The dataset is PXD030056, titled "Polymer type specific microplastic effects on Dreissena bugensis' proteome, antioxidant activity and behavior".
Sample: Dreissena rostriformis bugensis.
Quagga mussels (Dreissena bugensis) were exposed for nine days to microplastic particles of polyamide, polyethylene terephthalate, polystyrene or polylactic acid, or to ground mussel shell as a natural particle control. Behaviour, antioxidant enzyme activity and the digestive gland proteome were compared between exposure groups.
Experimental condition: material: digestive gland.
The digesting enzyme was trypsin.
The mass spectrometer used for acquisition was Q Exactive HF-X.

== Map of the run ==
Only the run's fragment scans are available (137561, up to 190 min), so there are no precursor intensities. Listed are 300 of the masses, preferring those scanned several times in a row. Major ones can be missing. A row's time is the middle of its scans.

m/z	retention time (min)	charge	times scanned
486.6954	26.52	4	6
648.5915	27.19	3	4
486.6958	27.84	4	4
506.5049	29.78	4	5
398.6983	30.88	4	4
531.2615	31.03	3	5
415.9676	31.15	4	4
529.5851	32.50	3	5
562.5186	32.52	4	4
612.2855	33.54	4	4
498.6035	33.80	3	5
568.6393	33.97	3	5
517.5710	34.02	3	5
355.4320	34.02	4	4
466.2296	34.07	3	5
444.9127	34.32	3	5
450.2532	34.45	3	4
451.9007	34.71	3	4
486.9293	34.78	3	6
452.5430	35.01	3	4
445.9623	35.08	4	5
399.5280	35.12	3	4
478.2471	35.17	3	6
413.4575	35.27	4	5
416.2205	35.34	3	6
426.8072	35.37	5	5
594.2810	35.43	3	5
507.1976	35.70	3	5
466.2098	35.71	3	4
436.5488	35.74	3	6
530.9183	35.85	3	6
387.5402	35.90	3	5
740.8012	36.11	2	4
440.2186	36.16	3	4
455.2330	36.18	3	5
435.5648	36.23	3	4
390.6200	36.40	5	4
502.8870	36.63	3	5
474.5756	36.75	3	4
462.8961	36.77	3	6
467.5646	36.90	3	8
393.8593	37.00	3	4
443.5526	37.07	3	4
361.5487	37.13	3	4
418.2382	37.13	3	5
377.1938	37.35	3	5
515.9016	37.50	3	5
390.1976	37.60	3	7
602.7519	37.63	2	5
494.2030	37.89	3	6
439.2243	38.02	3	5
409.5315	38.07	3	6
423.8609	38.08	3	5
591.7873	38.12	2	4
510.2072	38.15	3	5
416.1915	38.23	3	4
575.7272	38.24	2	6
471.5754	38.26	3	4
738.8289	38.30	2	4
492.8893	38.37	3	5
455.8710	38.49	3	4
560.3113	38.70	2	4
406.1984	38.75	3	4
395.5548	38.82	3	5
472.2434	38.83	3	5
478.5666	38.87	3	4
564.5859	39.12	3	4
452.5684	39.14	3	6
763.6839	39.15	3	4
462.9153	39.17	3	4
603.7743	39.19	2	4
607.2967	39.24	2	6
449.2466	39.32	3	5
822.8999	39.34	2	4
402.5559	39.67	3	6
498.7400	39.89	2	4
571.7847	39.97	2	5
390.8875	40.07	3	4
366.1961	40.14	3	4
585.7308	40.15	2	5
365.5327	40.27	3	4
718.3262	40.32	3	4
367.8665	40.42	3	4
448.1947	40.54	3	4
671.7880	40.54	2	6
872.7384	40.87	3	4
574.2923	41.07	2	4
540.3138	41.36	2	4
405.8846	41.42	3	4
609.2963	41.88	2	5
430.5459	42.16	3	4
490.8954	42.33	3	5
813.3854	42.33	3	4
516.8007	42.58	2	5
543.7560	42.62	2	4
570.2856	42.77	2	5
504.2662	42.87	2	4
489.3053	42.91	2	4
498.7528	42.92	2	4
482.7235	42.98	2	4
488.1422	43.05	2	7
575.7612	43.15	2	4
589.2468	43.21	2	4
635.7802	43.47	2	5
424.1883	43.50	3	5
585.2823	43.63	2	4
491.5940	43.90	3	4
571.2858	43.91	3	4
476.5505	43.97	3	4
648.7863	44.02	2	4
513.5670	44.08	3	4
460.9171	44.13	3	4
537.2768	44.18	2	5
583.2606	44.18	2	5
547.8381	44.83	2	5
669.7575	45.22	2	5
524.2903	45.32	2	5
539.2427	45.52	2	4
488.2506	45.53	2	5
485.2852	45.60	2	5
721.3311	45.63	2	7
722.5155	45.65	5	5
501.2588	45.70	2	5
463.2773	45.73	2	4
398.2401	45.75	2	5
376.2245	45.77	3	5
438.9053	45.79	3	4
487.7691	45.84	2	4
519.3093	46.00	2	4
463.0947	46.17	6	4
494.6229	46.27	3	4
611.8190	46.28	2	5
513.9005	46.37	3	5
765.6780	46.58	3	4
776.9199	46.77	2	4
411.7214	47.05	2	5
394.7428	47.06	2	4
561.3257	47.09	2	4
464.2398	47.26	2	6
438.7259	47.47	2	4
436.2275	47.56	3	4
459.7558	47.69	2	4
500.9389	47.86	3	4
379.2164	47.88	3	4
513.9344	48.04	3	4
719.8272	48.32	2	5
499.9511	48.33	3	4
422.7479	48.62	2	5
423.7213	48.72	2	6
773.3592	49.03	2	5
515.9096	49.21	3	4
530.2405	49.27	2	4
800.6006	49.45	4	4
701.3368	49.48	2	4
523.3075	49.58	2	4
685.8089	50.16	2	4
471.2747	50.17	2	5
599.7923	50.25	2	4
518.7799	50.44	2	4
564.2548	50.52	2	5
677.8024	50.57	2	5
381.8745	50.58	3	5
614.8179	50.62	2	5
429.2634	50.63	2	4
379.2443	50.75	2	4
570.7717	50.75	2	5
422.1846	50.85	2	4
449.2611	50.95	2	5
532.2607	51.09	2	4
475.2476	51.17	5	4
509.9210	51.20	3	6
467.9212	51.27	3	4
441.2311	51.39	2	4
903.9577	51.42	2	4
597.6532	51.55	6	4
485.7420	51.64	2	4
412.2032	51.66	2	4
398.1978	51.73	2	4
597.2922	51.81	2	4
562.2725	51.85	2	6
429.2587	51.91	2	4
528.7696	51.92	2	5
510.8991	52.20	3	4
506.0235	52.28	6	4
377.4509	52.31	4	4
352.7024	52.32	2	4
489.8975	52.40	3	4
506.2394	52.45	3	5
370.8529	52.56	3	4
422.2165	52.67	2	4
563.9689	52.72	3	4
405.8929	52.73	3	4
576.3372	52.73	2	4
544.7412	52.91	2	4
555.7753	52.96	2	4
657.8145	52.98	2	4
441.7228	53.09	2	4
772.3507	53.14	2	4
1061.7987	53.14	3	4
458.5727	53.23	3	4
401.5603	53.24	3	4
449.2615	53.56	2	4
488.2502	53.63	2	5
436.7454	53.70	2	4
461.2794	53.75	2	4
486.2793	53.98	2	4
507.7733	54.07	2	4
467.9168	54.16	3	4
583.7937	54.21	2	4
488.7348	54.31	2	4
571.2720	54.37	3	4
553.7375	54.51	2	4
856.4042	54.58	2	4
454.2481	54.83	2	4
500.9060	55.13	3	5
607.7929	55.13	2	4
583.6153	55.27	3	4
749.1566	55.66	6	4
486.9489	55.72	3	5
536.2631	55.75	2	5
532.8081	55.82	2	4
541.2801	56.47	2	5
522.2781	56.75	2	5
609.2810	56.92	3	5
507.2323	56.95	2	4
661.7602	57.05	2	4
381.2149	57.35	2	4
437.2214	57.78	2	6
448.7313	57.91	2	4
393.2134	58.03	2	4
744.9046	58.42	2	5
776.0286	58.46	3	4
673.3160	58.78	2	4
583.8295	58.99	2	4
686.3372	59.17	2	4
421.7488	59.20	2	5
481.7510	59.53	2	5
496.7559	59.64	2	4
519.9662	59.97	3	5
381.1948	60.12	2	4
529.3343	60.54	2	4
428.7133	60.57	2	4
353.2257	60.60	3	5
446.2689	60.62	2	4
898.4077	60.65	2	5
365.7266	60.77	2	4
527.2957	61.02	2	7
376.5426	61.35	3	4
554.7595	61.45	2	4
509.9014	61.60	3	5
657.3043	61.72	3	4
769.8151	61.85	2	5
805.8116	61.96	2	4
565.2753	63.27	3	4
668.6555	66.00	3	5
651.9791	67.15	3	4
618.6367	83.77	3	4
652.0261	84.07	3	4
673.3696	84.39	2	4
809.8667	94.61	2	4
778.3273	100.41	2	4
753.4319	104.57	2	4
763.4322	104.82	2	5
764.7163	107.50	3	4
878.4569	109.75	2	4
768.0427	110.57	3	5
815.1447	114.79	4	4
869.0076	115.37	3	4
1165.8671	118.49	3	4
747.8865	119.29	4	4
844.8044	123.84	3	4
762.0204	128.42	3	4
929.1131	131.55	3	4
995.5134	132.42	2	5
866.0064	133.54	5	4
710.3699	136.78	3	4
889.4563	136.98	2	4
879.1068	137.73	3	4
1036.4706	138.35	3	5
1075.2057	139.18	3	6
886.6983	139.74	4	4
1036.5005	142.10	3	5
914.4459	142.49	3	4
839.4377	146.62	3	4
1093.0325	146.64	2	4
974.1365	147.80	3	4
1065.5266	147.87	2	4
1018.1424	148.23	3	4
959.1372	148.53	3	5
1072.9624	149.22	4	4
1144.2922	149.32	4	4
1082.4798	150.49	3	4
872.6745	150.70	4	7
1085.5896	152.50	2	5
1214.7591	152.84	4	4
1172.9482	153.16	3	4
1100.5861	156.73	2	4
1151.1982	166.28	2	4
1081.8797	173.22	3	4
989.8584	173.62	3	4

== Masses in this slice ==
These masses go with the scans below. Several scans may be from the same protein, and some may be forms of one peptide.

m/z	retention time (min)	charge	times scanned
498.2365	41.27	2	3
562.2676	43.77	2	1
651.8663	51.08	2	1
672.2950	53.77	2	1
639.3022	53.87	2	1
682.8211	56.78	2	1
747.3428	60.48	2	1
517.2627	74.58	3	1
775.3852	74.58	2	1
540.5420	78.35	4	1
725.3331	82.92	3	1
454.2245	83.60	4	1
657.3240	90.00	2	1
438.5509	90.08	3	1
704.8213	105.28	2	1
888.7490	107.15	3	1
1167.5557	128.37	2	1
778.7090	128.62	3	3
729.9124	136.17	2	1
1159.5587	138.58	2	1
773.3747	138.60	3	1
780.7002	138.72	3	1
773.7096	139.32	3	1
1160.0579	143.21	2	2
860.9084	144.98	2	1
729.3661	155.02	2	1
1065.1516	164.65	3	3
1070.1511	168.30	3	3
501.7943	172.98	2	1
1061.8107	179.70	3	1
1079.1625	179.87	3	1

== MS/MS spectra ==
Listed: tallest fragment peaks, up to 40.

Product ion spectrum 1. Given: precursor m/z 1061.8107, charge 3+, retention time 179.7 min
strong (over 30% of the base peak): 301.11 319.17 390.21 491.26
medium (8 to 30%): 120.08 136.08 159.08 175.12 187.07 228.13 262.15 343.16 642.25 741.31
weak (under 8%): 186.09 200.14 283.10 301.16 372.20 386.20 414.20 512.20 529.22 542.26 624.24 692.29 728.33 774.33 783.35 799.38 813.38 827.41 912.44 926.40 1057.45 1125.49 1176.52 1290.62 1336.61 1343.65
Fragment matches:
175.12: y1
262.15: y2
319.17: y3
390.21: y4
491.26: y5
642.25: y6
741.31: y7
926.40: y9
1057.45: y10
187.07: b2
301.11: b3
414.20: b4
529.22: b5
692.29: b6
372.20: y4-H2O
624.24: y6-H2O
283.10: b3-H2O
512.20: b5-NH3
774.33: b7-NH3
159.08: a2
386.20: a4
186.09: internal AN
200.14: internal NL-CO
228.13: internal NL
343.16: internal NLD
120.08: imm(F)
136.08: imm(Y)
Putative peptide: DANLDYVVEYAHQALFYNMGQVC[Trioxidation]TAGSR (confidence 90%)

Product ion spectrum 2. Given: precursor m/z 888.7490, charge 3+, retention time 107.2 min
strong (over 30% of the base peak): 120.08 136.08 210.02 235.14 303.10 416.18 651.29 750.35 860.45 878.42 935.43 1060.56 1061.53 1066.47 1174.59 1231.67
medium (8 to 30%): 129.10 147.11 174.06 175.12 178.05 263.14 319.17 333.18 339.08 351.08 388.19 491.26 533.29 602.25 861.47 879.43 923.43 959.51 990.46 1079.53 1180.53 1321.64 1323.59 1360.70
Fragment matches:
175.12: y1
319.17: y3
651.29: y6
750.35: y7
878.42: y8
935.43: y9
1066.47: y10
1180.53: y11
263.14: b2
491.26: b4
990.46: b8
1174.59: b10
1321.64: b11
235.14: a2
120.08: imm(F)
136.08: imm(Y)
Putative peptide: YVVEYAHQALFYNMGQVC[Carbamidomethyl]TAGSR (confidence 99%)

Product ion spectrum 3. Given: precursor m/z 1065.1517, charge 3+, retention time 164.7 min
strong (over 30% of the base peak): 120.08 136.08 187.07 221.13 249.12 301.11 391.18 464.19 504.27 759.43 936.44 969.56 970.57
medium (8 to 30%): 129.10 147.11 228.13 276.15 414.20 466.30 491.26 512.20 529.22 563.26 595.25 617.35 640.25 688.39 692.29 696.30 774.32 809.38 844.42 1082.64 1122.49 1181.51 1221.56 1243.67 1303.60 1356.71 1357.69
Compared with scan 1, the neutral mass is about 10.02 Da heavier. Recurring here: scan 1's b2, b3, b4, b5, b6 and y5. Shifted by that mass: scan 1's y9 to 936.44.
Fragment matches:
491.26: y5
936.44: y9
1181.51: y11
187.07: b2
301.11: b3
414.20: b4
529.22: b5
692.29: b6
512.20: b5-NH3
774.32: b7-NH3
120.08: imm(F)
136.08: imm(Y)
Putative peptide: DANLDYVVEYAHQALFYNMGQ[Deamidated]VC[Carbamidomethyl]TAGSR (confidence 75%); alternatively DANLDYVVEYAHQALFYN[Deamidated]MGQVC[Carbamidomethyl]TAGSR (confidence 10%); alternatively something unlisted (confidence 15%)
Positional isomers that this scan does not fully resolve.

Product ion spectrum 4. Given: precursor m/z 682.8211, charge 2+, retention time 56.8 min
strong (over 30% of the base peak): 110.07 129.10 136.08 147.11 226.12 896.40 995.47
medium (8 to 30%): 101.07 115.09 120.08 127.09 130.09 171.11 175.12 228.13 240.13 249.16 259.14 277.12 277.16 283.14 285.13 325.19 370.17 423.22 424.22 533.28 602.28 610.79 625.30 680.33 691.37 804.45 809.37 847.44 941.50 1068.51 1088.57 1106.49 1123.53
Fragment matches:
147.11: y1
423.22: y3
680.33: y5
809.37: y6
896.40: y7
995.47: y8
1123.53: y9
610.79: y10^2+
370.17: b4
129.10: y1-H2O
130.09: y1-NH3
1106.49: y9-NH3
602.28: y10-NH3^2+
226.12: internal PQ
228.13: internal QV
277.12: internal FE
325.19: internal PQV
101.07: imm(Q)
120.08: imm(F)
Putative peptide: SGPQVSEEQFEK (confidence 99%)

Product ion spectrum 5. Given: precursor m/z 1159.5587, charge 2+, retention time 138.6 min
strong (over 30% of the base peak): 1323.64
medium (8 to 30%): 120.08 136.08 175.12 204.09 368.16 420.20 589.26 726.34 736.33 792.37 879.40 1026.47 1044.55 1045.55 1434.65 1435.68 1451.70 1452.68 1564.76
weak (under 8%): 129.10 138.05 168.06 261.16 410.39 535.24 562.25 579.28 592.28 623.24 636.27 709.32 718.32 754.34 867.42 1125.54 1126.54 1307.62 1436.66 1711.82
Fragment matches:
175.12: y1
420.20: y3
535.24: y4
636.27: y5
792.37: y7
879.40: y8
1026.47: y9
1125.54: y10
1323.64: y12
1451.70: y13
726.34: y13^2+
1564.76: y14
1711.82: y15
754.34: b7
867.42: b8
718.32: y6-NH3
1434.65: y13-NH3
589.26: b6-H2O
736.33: b7-H2O
261.16: internal FI
368.16: internal GYF
120.08: imm(F)
136.08: imm(Y)
1126.54: y10 isotope
Putative peptide: LGSEGYFIQPTVFSGVTDNMR (confidence 99%)

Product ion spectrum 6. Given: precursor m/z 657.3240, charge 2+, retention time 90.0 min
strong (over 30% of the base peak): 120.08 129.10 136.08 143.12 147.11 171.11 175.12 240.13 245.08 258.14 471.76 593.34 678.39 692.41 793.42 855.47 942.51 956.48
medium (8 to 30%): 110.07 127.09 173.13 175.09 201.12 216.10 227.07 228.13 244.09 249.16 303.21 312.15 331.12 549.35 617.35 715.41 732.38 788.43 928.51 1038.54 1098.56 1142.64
Fragment matches:
175.12: y1
303.21: y2
549.35: y4
678.39: y5
793.42: y6
956.48: y7
245.08: b2
227.07: b2-H2O
120.08: imm(F)
136.08: imm(Y)
Putative peptide: EDIYDEFVKR (confidence 99%)

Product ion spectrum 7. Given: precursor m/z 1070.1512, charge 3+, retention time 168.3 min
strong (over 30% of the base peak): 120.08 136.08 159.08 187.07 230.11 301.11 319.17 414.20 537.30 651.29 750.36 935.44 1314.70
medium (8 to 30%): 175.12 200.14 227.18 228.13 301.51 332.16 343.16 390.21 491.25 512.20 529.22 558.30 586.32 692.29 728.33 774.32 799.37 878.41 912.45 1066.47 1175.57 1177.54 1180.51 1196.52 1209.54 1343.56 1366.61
Relative to scan 1, the neutral mass is about 25.02 Da heavier. The peaks in common include that scan's b3, b4, b5, b6, y1, y3, y4 and y5.
Fragment matches:
175.12: y1
319.17: y3
390.21: y4
491.25: y5
651.29: y6
750.36: y7
878.41: y8
935.44: y9
1196.52: y11
1209.54: y21^2+
187.07: b2
301.11: b3
414.20: b4
529.22: b5
692.29: b6
512.20: b5-NH3
774.32: b7-NH3
159.08: a2
200.14: internal NL-CO
228.13: internal NL
230.11: internal TAG
343.16: internal NLD
120.08: imm(F)
136.08: imm(Y)
Putative peptide: DANLDYVVEYAHQALFYNM[Oxidation]GQVC[Carbamidomethyl]TAGSR (confidence 75%); alternatively DANLDYVVEYAH[Oxidation]QALFYNMGQVC[Carbamidomethyl]TAGSR (confidence 20%)
Positional isomers that this scan does not fully resolve.

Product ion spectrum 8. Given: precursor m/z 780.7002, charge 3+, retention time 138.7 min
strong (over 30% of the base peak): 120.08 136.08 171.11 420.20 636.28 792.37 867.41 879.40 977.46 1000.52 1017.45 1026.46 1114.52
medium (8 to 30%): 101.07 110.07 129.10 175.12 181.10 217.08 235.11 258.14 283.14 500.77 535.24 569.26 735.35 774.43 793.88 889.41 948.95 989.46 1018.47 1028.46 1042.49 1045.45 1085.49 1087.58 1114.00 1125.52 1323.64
Fragment matches: nothing assigned
Putative peptide: unassigned

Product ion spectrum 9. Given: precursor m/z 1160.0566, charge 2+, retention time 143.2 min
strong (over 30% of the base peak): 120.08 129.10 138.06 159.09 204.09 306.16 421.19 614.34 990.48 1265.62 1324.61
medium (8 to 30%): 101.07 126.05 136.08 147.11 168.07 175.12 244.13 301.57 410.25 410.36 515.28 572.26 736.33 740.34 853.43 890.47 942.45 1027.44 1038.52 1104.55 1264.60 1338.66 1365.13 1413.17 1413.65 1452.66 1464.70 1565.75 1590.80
Against scan 5, this peptide measures about 1.00 Da heavier. Shared peaks include scan 5's y1. Moved by the same mass: that scan's y9 to 1027.44, y12 to 1324.61, y13 to 1452.66, y14 to 1565.75.
Fragment matches:
175.12: y1
306.16: y2
421.19: y3
736.33: y6
1027.44: y9
1324.61: y12
1452.66: y13
1565.75: y14
244.13: internal SGV
101.07: imm(Q)
120.08: imm(F)
136.08: imm(Y)
Putative peptide: LGSEGYFIQPTVFSGVTDN[Deamidated]MR (confidence 90%)

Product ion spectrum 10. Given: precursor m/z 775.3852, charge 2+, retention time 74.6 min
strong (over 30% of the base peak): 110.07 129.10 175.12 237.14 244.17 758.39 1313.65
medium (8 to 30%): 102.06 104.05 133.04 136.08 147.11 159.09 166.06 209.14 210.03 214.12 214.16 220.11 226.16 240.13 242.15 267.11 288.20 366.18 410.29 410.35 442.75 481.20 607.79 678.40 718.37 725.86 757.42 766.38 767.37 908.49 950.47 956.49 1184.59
Relative to scan 6, the neutral mass is about 236.12 Da heavier. Shared peaks include that scan's y1, y5 and y7. Shifted by that mass: that scan's b2 to 481.20 (b4 here).
Fragment matches:
175.12: y1
678.40: y5
956.49: y7
1184.59: y9
1313.65: y10
725.86: y11^2+
237.14: b2
366.18: b3
481.20: b4
209.14: a2
766.38: prec-H2O^2+
267.11: internal HE
102.06: imm(E)
110.07: imm(H)
136.08: imm(Y)
Putative peptide: VHEDIYDEFVKR (confidence 99%)

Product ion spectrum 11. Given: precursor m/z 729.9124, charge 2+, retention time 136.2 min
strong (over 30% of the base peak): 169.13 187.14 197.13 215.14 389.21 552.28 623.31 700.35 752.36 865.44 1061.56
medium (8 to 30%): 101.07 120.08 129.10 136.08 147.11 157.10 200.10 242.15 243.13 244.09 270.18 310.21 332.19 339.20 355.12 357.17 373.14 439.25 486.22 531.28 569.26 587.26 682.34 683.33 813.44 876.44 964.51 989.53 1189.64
Fragment matches:
147.11: y1
876.44: y9
989.53: y10
1189.64: y12
157.10: b1
270.18: b2
339.20: b3-H2O
129.10: a1
Putative peptide: [Carbamyl]-ILSLIESGKAEGAK (confidence 35%); alternatively something unlisted (confidence 65%)

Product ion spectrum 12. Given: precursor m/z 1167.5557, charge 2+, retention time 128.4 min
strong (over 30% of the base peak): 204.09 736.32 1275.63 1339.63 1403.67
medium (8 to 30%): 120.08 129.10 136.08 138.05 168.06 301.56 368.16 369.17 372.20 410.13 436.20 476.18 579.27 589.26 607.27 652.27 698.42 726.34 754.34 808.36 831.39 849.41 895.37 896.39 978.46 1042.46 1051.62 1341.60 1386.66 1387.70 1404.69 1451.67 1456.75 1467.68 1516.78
Compared with scan 5, the neutral mass is about 15.99 Da heavier. Recurring here: that scan's b7. Shifted by that mass: scan 5's y3 to 436.20, y5 to 652.27, y7 to 808.36, y9 to 1042.46, y12 to 1339.63.
Fragment matches:
436.20: y3
652.27: y5
808.36: y7
1042.46: y9
1339.63: y12
1467.68: y13
607.27: b6
754.34: b7
372.20: y3-CH4SO
831.39: y8-CH4SO
369.17: b4-H2O
589.26: b6-H2O
736.32: b7-H2O
849.41: b8-H2O
978.46: b9-NH3
1275.63: b12-NH3
579.27: a6
726.34: a7
368.16: internal GYF
120.08: imm(F)
136.08: imm(Y)
Putative peptide: LGSEGYFIQPTVFSGVTDNM[Oxidation]R (confidence 90%)

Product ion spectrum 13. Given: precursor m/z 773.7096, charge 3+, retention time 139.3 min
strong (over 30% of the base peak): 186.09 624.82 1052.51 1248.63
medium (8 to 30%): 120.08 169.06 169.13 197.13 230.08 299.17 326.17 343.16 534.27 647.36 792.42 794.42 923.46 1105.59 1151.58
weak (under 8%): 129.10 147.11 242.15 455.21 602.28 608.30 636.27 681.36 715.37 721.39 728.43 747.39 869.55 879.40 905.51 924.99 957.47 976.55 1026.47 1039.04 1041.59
Fragment matches:
636.27: y5
879.40: y8
1026.47: y9
957.47: y17-H2O^2+
120.08: imm(F)
Putative peptide: LGSEGYFIQPTVFSGVTDNMR selected as M+1 (confidence 60%); alternatively something unlisted (confidence 40%)

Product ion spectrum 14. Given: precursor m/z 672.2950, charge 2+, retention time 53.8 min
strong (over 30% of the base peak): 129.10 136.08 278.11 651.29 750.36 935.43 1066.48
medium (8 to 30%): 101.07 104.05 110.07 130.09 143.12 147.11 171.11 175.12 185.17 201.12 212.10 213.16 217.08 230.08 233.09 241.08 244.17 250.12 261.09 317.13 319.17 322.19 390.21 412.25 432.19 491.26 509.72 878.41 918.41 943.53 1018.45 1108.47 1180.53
Compared with scan 2, this peptide measures about 1320.65 Da lighter. The peaks in common include scan 2's y1, y3, y6, y7, y8, y9, y10 and y11.
Fragment matches:
175.12: y1
319.17: y3
390.21: y4
491.26: y5
651.29: y6
750.36: y7
878.41: y8
935.43: y9
1066.48: y10
1180.53: y11
278.11: b2
918.41: y9-NH3
261.09: b2-NH3
250.12: a2
317.13: internal MGQ
432.19: internal VC[Carbamidomethyl]TA
101.07: imm(Q)
104.05: imm(M)
136.08: imm(Y)
Putative peptide: YNMGQVC[Carbamidomethyl]TAGSR (confidence 99%)

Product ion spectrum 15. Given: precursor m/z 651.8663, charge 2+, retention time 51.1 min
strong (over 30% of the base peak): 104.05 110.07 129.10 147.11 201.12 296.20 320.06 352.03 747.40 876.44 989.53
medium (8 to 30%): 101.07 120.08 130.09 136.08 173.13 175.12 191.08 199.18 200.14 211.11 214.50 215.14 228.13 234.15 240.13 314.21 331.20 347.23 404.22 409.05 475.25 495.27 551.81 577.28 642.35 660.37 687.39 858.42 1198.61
Fragment matches:
147.11: y1
404.22: y4
475.25: y5
660.37: y7
747.40: y8
876.44: y9
989.53: y10
495.27: y10^2+
551.81: y11^2+
201.12: b2
314.21: b3
129.10: y1-H2O
130.09: y1-NH3
200.14: y2-H2O
296.20: b3-H2O
173.13: a2
Putative peptide: LSLIESGKAEGAK (confidence 99%)

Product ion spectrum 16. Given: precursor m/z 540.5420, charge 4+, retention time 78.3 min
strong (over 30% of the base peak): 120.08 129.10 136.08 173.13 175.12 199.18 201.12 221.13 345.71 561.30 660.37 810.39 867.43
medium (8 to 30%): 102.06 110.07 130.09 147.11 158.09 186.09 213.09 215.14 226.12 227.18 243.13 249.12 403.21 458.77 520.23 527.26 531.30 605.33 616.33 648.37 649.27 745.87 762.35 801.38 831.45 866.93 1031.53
Fragment matches:
175.12: y1
520.23: y5
649.27: y6
762.35: y7
745.87: y15^2+
810.39: y16^2+
866.93: y17^2+
227.18: b2
158.09: y1-NH3
801.38: y16-H2O^2+
199.18: a2
186.09: internal GGA
102.06: imm(E)
867.43: y17^2+ isotope
Putative peptide: ILSLIESGKAEGAKLEC[Carbamidomethyl]GGAR (confidence 90%)

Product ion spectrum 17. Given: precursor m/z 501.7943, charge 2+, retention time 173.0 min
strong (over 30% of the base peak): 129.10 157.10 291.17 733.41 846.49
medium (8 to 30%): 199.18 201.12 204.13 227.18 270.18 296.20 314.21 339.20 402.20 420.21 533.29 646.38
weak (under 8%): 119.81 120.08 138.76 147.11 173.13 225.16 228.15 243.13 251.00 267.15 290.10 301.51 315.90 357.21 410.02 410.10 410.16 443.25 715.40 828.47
Fragment matches:
147.11: y1
204.13: y2
291.17: y3
420.21: y4
533.29: y5
267.15: y5^2+
646.38: y6
733.41: y7
846.49: y8
157.10: b1
270.18: b2
357.21: b3
402.20: y4-H2O
715.40: y7-H2O
828.47: y8-H2O
339.20: b3-H2O
129.10: a1
173.13: internal LS-CO
199.18: internal LI-CO
201.12: internal LS
227.18: internal LI
243.13: internal IE
296.20: internal LSL-H2O
314.21: internal LSL
443.25: internal SLIE
Putative peptide: [Carbamyl]-ILSLIESGK (confidence 90%)

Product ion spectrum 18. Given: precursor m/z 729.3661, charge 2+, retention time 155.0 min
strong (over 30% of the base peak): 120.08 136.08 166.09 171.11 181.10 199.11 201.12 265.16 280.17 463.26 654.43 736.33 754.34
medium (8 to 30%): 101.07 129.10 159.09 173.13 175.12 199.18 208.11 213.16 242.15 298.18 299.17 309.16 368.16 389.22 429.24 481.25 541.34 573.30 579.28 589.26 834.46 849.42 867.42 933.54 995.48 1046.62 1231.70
Compared with scan 5, the neutral mass is about 860.39 Da lighter. The peaks in common include that scan's b7 and b8. Shifted by that mass: scan 5's y9 to 166.09 (y1 here), y10 to 265.16 (y2 here), y12 to 463.26 (y4 here).
Fragment matches:
166.09: y1
265.16: y2
463.26: y4
171.11: b2
754.34: b7
867.42: b8
995.48: b9
573.30: y5-H2O
589.26: b6-H2O
736.33: b7-H2O
849.42: b8-H2O
173.13: internal TV-CO
181.10: internal PT-H2O
199.11: internal PT
201.12: internal TV
242.15: internal IQ
280.17: internal PTV-H2O
298.18: internal PTV
368.16: internal GYF
389.22: internal FIQ
481.25: internal GYFI
101.07: imm(Q)
120.08: imm(F)
136.08: imm(Y)
Putative peptide: LGSEGYFIQPTVF (confidence 99%)

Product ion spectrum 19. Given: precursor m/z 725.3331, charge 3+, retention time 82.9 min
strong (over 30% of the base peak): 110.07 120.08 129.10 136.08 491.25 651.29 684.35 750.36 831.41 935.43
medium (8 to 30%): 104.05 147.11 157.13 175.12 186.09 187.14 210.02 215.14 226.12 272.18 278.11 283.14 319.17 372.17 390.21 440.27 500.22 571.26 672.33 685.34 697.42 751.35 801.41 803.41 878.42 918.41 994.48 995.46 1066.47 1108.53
Compared with scan 2, the neutral mass is about 490.25 Da lighter. The peaks in common include that scan's y1, y3, y6, y7, y8, y9 and y10. Moved by the same mass: that scan's b8 to 500.22 (b4 here), b10 to 684.35 (b6 here), b11 to 831.41 (b7 here).
Fragment matches:
175.12: y1
319.17: y3
390.21: y4
491.25: y5
651.29: y6
750.36: y7
878.42: y8
935.43: y9
1066.47: y10
372.17: b3
500.22: b4
571.26: b5
684.35: b6
831.41: b7
994.48: b8
1108.53: b9
918.41: y9-NH3
803.41: a7
186.09: internal GQ
278.11: internal YN
104.05: imm(M)
110.07: imm(H)
120.08: imm(F)
136.08: imm(Y)
Putative peptide: YAHQALFYNMGQVC[Carbamidomethyl]TAGSR (confidence 99%)

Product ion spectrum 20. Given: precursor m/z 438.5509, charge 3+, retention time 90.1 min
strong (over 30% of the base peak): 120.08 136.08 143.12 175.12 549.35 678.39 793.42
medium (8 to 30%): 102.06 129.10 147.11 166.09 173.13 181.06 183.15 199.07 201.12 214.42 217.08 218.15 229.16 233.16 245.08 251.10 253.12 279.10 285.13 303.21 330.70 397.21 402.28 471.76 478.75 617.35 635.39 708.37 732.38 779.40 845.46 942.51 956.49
The same neutral mass as scan 6, in a different charge state and at about the same time. Shared peaks include scan 6's b2, y1, y2, y4, y5, y6 and y7.
Fragment matches:
175.12: y1
303.21: y2
402.28: y3
549.35: y4
678.39: y5
793.42: y6
397.21: y6^2+
956.49: y7
478.75: y7^2+
245.08: b2
330.70: y5-H2O^2+
102.06: a1
217.08: a2
251.10: internal YD-CO
279.10: internal YD
120.08: imm(F)
136.08: imm(Y)
Putative peptide: EDIYDEFVKR (confidence 99%)

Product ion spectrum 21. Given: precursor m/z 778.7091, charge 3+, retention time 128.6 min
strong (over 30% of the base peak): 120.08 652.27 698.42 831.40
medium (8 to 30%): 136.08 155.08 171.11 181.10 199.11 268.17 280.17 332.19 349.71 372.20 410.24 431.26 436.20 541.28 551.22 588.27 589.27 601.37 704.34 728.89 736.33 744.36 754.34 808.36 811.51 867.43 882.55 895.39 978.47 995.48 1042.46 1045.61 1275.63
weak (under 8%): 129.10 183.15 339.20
Same neutral mass as scan 12, at another charge and at about the same time. Shared peaks include that scan's b7, y3, y5, y7 and y9.
Fragment matches:
436.20: y3
551.22: y4
652.27: y5
808.36: y7
895.39: y8
1042.46: y9
171.11: b2
754.34: b7
867.43: b8
995.48: b9
372.20: y3-CH4SO
588.27: y5-CH4SO
744.36: y7-CH4SO
831.40: y8-CH4SO
736.33: b7-H2O
978.47: b9-NH3
1275.63: b12-NH3
120.08: imm(F)
136.08: imm(Y)
Putative peptide: LGSEGYFIQPTVFSGVTDNM[Oxidation]R (confidence 99%)
Likely co-fragmented peptide: GPIAAMYSSPGPC[Carbamidomethyl]YALPGLVGQK, 3+, precursor 778.72. Ions: b2 155.08, b3 268.17, y3 332.19, b4 339.20, b5 410.24, y4 431.26, b6 541.28, y6 601.37, y7 698.42, b7 704.34, y8 811.51, y10 1045.61

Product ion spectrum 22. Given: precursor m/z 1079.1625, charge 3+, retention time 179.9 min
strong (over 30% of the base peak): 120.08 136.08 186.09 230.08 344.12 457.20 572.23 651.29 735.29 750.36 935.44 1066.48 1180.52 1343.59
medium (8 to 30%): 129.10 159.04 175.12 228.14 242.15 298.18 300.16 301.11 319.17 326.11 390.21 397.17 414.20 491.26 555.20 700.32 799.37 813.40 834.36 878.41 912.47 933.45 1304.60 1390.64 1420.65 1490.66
Compared with scan 1, the neutral mass is about 52.06 Da heavier. Recurring here: scan 1's y1, y3, y4 and y5.
Fragment matches:
175.12: y1
319.17: y3
390.21: y4
491.26: y5
651.29: y6
750.36: y7
878.41: y8
935.44: y9
1066.48: y10
1180.52: y11
1343.59: y12
1490.66: y13
159.04: b1
230.08: b2
344.12: b3
457.20: b4
572.23: b5
735.29: b6
834.36: b7
326.11: b3-H2O
555.20: b5-NH3
186.09: internal AN
228.14: internal NL
414.20: internal ANLD
120.08: imm(F)
136.08: imm(Y)
Putative peptide: [Carbamyl]-DANLDYVVEYAHQALFYNMGQVC[Carbamidomethyl]TAGSR (confidence 90%)

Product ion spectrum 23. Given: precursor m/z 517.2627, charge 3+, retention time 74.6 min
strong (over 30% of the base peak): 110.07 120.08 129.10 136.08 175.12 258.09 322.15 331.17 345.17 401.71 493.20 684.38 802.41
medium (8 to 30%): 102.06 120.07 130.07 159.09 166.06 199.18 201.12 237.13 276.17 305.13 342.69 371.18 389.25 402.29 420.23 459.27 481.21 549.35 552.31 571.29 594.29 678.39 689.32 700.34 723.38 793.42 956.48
The same neutral mass as scan 10, in a different charge state and at about the same time. The peaks in common include that scan's b2, b4, y1, y5 and y7.
Fragment matches:
175.12: y1
402.29: y3
549.35: y4
678.39: y5
793.42: y6
956.48: y7
237.13: b2
481.21: b4
594.29: b5
102.06: imm(E)
110.07: imm(H)
120.08: imm(F)
136.08: imm(Y)
Putative peptide: VHEDIYDEFVKR (confidence 99%)

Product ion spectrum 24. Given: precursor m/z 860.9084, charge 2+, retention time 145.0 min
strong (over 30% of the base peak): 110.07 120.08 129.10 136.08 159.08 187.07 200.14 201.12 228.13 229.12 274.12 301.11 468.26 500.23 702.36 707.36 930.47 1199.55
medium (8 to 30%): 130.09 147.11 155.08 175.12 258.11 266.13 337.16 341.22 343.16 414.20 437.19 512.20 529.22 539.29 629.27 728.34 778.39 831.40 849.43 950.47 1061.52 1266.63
Compared with scan 1, this peptide measures about 1462.61 Da lighter. Shared peaks include that scan's b2, b3, b4 and b5.
Fragment matches:
468.26: y4
539.29: y5
702.36: y6
831.40: y7
930.47: y8
187.07: b2
301.11: b3
414.20: b4
529.22: b5
512.20: b5-NH3
159.08: a2
337.16: internal AHQ
343.16: internal NLD
500.23: internal YAHQ
110.07: imm(H)
136.08: imm(Y)
Putative peptide: DANLDYVVEYAHQAL (confidence 99%)

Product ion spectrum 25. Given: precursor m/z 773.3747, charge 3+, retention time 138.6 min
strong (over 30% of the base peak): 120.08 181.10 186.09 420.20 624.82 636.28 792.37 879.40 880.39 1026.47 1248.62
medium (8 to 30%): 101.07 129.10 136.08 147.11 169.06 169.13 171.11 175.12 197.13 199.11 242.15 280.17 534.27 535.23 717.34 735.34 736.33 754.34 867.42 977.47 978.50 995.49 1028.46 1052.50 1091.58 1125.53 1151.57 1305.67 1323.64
Same neutral mass as scan 5, in a different charge state and at about the same time. Shared peaks include scan 5's y3, y4, y5, y7, y8, y9, y10 and y12.
Fragment matches:
175.12: y1
420.20: y3
535.23: y4
636.28: y5
735.34: y6
792.37: y7
879.40: y8
1026.47: y9
1125.53: y10
1323.64: y12
171.11: b2
754.34: b7
867.42: b8
995.49: b9
717.34: y6-H2O
736.33: b7-H2O
977.47: b9-H2O
181.10: internal PT-H2O
199.11: internal PT
242.15: internal IQ
101.07: imm(Q)
120.08: imm(F)
136.08: imm(Y)
Putative peptide: LGSEGYFIQPTVFSGVTDNMR (confidence 99%)

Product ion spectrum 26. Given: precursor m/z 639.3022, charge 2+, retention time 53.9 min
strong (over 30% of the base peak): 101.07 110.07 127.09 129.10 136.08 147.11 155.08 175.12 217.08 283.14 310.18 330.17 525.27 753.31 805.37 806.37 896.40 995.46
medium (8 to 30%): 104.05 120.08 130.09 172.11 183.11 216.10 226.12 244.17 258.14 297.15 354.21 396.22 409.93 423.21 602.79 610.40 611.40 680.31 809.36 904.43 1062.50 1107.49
Compared with scan 4, this peptide measures about 87.04 Da lighter. The peaks in common include scan 4's y1, y7 and y8. Shifted by that mass: that scan's b4 to 283.14 (b3 here).
Fragment matches:
147.11: y1
896.40: y7
995.46: y8
155.08: b2
283.14: b3
129.10: y1-H2O
130.09: y1-NH3
258.14: y2-H2O
127.09: a2
101.07: imm(Q)
120.08: imm(F)
Putative peptide: GPQVSEEQFEK (confidence 99%)

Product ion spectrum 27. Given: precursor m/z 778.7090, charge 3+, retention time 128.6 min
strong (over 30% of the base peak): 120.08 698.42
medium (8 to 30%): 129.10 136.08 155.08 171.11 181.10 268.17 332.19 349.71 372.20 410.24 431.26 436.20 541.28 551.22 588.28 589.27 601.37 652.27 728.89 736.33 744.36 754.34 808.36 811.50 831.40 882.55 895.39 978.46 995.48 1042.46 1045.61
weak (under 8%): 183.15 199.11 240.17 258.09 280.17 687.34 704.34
The same precursor as scan 21 and at about the same time. Shared peaks include that scan's b7, b9, y3, y4, y5, y7, y8 and y9.
Fragment matches:
436.20: y3
551.22: y4
652.27: y5
808.36: y7
895.39: y8
1042.46: y9
171.11: b2
754.34: b7
995.48: b9
372.20: y3-CH4SO
588.28: y5-CH4SO
687.34: y6-CH4SO
744.36: y7-CH4SO
831.40: y8-CH4SO
736.33: b7-H2O
978.46: b9-NH3
120.08: imm(F)
136.08: imm(Y)
Putative peptide: LGSEGYFIQPTVFSGVTDNM[Oxidation]R (confidence 90%)
Likely co-fragmented peptide: GPIAAMYSSPGPC[Carbamidomethyl]YALPGLVGQK, 3+, precursor 778.72. Ions: b2 155.08, b3 268.17, y3 332.19, b5 410.24, y4 431.26, b6 541.28, y6 601.37, y7 698.42, b7 704.34, y8 811.50

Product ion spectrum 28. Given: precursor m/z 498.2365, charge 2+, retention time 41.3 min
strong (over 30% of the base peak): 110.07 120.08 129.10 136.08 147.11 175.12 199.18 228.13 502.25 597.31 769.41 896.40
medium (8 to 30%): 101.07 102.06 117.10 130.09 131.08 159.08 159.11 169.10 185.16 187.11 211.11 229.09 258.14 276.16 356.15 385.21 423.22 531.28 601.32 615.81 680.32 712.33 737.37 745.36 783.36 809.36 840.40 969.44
Against scan 4, the neutral mass is about 369.17 Da lighter. Recurring here: that scan's y1, y3, y5, y6 and y7.
Fragment matches:
147.11: y1
276.16: y2
423.22: y3
680.32: y5
809.36: y6
896.40: y7
187.11: b2
129.10: y1-H2O
130.09: y1-NH3
258.14: y2-H2O
169.10: b2-H2O
159.11: a2
101.07: imm(Q)
102.06: imm(E)
120.08: imm(F)
Putative peptide: VSEEQFEK (confidence 99%)

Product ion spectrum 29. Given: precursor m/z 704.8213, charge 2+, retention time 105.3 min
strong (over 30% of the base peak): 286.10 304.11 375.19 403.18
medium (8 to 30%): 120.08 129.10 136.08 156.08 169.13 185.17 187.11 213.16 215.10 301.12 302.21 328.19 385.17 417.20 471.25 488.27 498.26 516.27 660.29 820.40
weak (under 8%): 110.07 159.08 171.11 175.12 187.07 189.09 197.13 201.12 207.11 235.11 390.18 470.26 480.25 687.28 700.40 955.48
Fragment matches:
156.08: y1
390.18: y3
187.07: b2
301.12: b3
159.08: a2
110.07: imm(H)
136.08: imm(Y)
Putative peptide: DANLDYVVEYAH (confidence 35%); alternatively something unlisted (confidence 65%)

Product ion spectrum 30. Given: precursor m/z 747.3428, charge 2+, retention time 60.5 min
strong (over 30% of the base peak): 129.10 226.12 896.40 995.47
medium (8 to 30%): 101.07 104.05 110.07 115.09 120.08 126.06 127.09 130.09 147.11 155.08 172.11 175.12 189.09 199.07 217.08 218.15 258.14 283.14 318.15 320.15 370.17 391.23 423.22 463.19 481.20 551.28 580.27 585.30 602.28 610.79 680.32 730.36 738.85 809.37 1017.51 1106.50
Compared with scan 4, the neutral mass is about 129.04 Da heavier. Shared peaks include that scan's y1, y3, y5, y6, y7, y8 and y10^2+.
Fragment matches:
147.11: y1
423.22: y3
551.28: y4
680.32: y5
809.37: y6
896.40: y7
995.47: y8
610.79: y10^2+
217.08: b2
129.10: y1-H2O
130.09: y1-NH3
258.14: y2-H2O
1106.50: y9-NH3
602.28: y10-NH3^2+
199.07: b2-H2O
481.20: b5-H2O
580.27: b6-H2O
189.09: a2
127.09: internal GP-CO
155.08: internal GP
226.12: internal PQ
283.14: internal GPQ
370.17: internal SGPQ
101.07: imm(Q)
120.08: imm(F)
Putative peptide: ESGPQVSEEQFEK (confidence 99%)

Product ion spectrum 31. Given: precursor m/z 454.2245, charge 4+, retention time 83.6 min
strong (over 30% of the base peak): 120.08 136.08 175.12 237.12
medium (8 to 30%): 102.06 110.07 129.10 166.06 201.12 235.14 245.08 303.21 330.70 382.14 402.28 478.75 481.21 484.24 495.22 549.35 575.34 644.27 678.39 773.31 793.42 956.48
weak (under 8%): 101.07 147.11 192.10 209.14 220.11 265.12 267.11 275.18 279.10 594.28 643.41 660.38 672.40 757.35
Relative to scan 23, the neutral mass is about 264.10 Da heavier. Recurring here: that scan's y1, y3, y4, y5, y6 and y7.
Fragment matches:
175.12: y1
303.21: y2
402.28: y3
549.35: y4
275.18: y4^2+
678.39: y5
793.42: y6
956.48: y7
478.75: y7^2+
484.24: y11^3+
265.12: b2
660.38: y5-H2O
330.70: y5-H2O^2+
237.12: a2
245.08: internal ED
267.11: internal HE
279.10: internal YD
382.14: internal HED
481.21: internal VHED
495.22: internal HEDI
102.06: imm(E)
110.07: imm(H)
120.08: imm(F)
136.08: imm(Y)
Putative peptide: TYVHEDIYDEFVKR (confidence 99%)

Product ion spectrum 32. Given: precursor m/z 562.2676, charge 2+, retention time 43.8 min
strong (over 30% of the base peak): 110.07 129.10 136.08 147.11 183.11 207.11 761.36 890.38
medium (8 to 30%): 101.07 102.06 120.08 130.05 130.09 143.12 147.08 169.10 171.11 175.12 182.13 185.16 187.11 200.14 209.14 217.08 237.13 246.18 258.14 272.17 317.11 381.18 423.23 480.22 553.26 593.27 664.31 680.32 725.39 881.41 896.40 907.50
Relative to scan 28, the neutral mass is about 128.06 Da heavier. Shared peaks include scan 28's y1, y3, y5 and y7.
Fragment matches:
147.11: y1
423.23: y3
680.32: y5
896.40: y7
129.10: y1-H2O
130.09: y1-NH3
258.14: y2-H2O
101.07: a1
200.14: a2
553.26: prec-H2O^2+
102.06: imm(E)
120.08: imm(F)
Putative peptide: QVSEEQFEK (confidence 98%)

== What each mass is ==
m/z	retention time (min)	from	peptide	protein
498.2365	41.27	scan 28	VSEEQFEK	Aldehyde dehydrogenase (A0A9D4GH85)
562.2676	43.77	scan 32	QVSEEQFEK	Aldehyde dehydrogenase (A0A9D4GH85)
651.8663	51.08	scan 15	LSLIESGKAEGAK	Aldehyde dehydrogenase (A0A9D4GH85)
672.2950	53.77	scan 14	YNMGQVC[Carbamidomethyl]TAGSR	Aldehyde dehydrogenase (A0A9D4GH85)
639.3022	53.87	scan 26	GPQVSEEQFEK	Aldehyde dehydrogenase (A0A9D4GH85)
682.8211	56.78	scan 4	SGPQVSEEQFEK	Aldehyde dehydrogenase (A0A9D4GH85)
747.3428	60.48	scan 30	ESGPQVSEEQFEK	Aldehyde dehydrogenase (A0A9D4GH85)
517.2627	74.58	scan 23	VHEDIYDEFVKR	Aldehyde dehydrogenase (A0A9D4GH85)
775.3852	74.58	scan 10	VHEDIYDEFVKR	Aldehyde dehydrogenase (A0A9D4GH85)
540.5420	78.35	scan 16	ILSLIESGKAEGAKLEC[Carbamidomethyl]GGAR	Aldehyde dehydrogenase (A0A9D4GH85)
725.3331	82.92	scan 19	YAHQALFYNMGQVC[Carbamidomethyl]TAGSR	Aldehyde dehydrogenase (A0A9D4GH85)
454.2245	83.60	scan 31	TYVHEDIYDEFVKR	Aldehyde dehydrogenase (A0A9D4GH85)
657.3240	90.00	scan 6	EDIYDEFVKR	Aldehyde dehydrogenase (A0A9D4GH85)
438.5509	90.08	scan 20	EDIYDEFVKR	Aldehyde dehydrogenase (A0A9D4GH85)
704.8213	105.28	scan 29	DANLDYVVEYAH (only a guess)	Aldehyde dehydrogenase (A0A9D4GH85), if the peptide is right
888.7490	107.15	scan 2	YVVEYAHQALFYNMGQVC[Carbamidomethyl]TAGSR	Aldehyde dehydrogenase (A0A9D4GH85)
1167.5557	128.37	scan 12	LGSEGYFIQPTVFSGVTDNM[Oxidation]R	Aldehyde dehydrogenase (A0A9D4GH85)
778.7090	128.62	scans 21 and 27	LGSEGYFIQPTVFSGVTDNM[Oxidation]R	Aldehyde dehydrogenase (A0A9D4GH85)
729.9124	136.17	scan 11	[Carbamyl]-ILSLIESGKAEGAK (only a guess)	Aldehyde dehydrogenase (A0A9D4GH85), if the peptide is right
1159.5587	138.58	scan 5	LGSEGYFIQPTVFSGVTDNMR	Aldehyde dehydrogenase (A0A9D4GH85)
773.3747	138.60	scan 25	LGSEGYFIQPTVFSGVTDNMR	Aldehyde dehydrogenase (A0A9D4GH85)
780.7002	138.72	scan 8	not assigned	-
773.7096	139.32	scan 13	LGSEGYFIQPTVFSGVTDNMR selected as M+1 (uncertain)	Aldehyde dehydrogenase (A0A9D4GH85), if the peptide is right
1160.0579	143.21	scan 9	LGSEGYFIQPTVFSGVTDN[Deamidated]MR	Aldehyde dehydrogenase (A0A9D4GH85)
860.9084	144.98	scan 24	DANLDYVVEYAHQAL	Aldehyde dehydrogenase (A0A9D4GH85)
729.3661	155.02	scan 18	LGSEGYFIQPTVF	Aldehyde dehydrogenase (A0A9D4GH85)
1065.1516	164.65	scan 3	DANLDYVVEYAHQALFYNMGQ[Deamidated]VC[Carbamidomethyl]TAGSR (site uncertain)	Aldehyde dehydrogenase (A0A9D4GH85)
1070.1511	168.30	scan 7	DANLDYVVEYAHQALFYNM[Oxidation]GQVC[Carbamidomethyl]TAGSR (site uncertain)	Aldehyde dehydrogenase (A0A9D4GH85)
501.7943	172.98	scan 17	[Carbamyl]-ILSLIESGK	Aldehyde dehydrogenase (A0A9D4GH85)
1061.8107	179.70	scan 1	DANLDYVVEYAHQALFYNMGQVC[Trioxidation]TAGSR	Aldehyde dehydrogenase (A0A9D4GH85)
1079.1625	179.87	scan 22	[Carbamyl]-DANLDYVVEYAHQALFYNMGQVC[Carbamidomethyl]TAGSR	Aldehyde dehydrogenase (A0A9D4GH85)

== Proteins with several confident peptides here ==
- Scans 1, 2, 3, 4, 5, 6, 7, 9, 10, 12, 14, 15, 16, 17, 18, 19, 20, 21, 22, 23, 24, 25, 26, 27, 28, 30, 31 and 32: 18 peptides of Aldehyde dehydrogenase (DPMN_143499, A0A9D4GH85, Dreissena polymorpha). These scans cover residues 276-317 and 336-390 of its 495 residues. Scans 11, 13 and 29 may belong here too.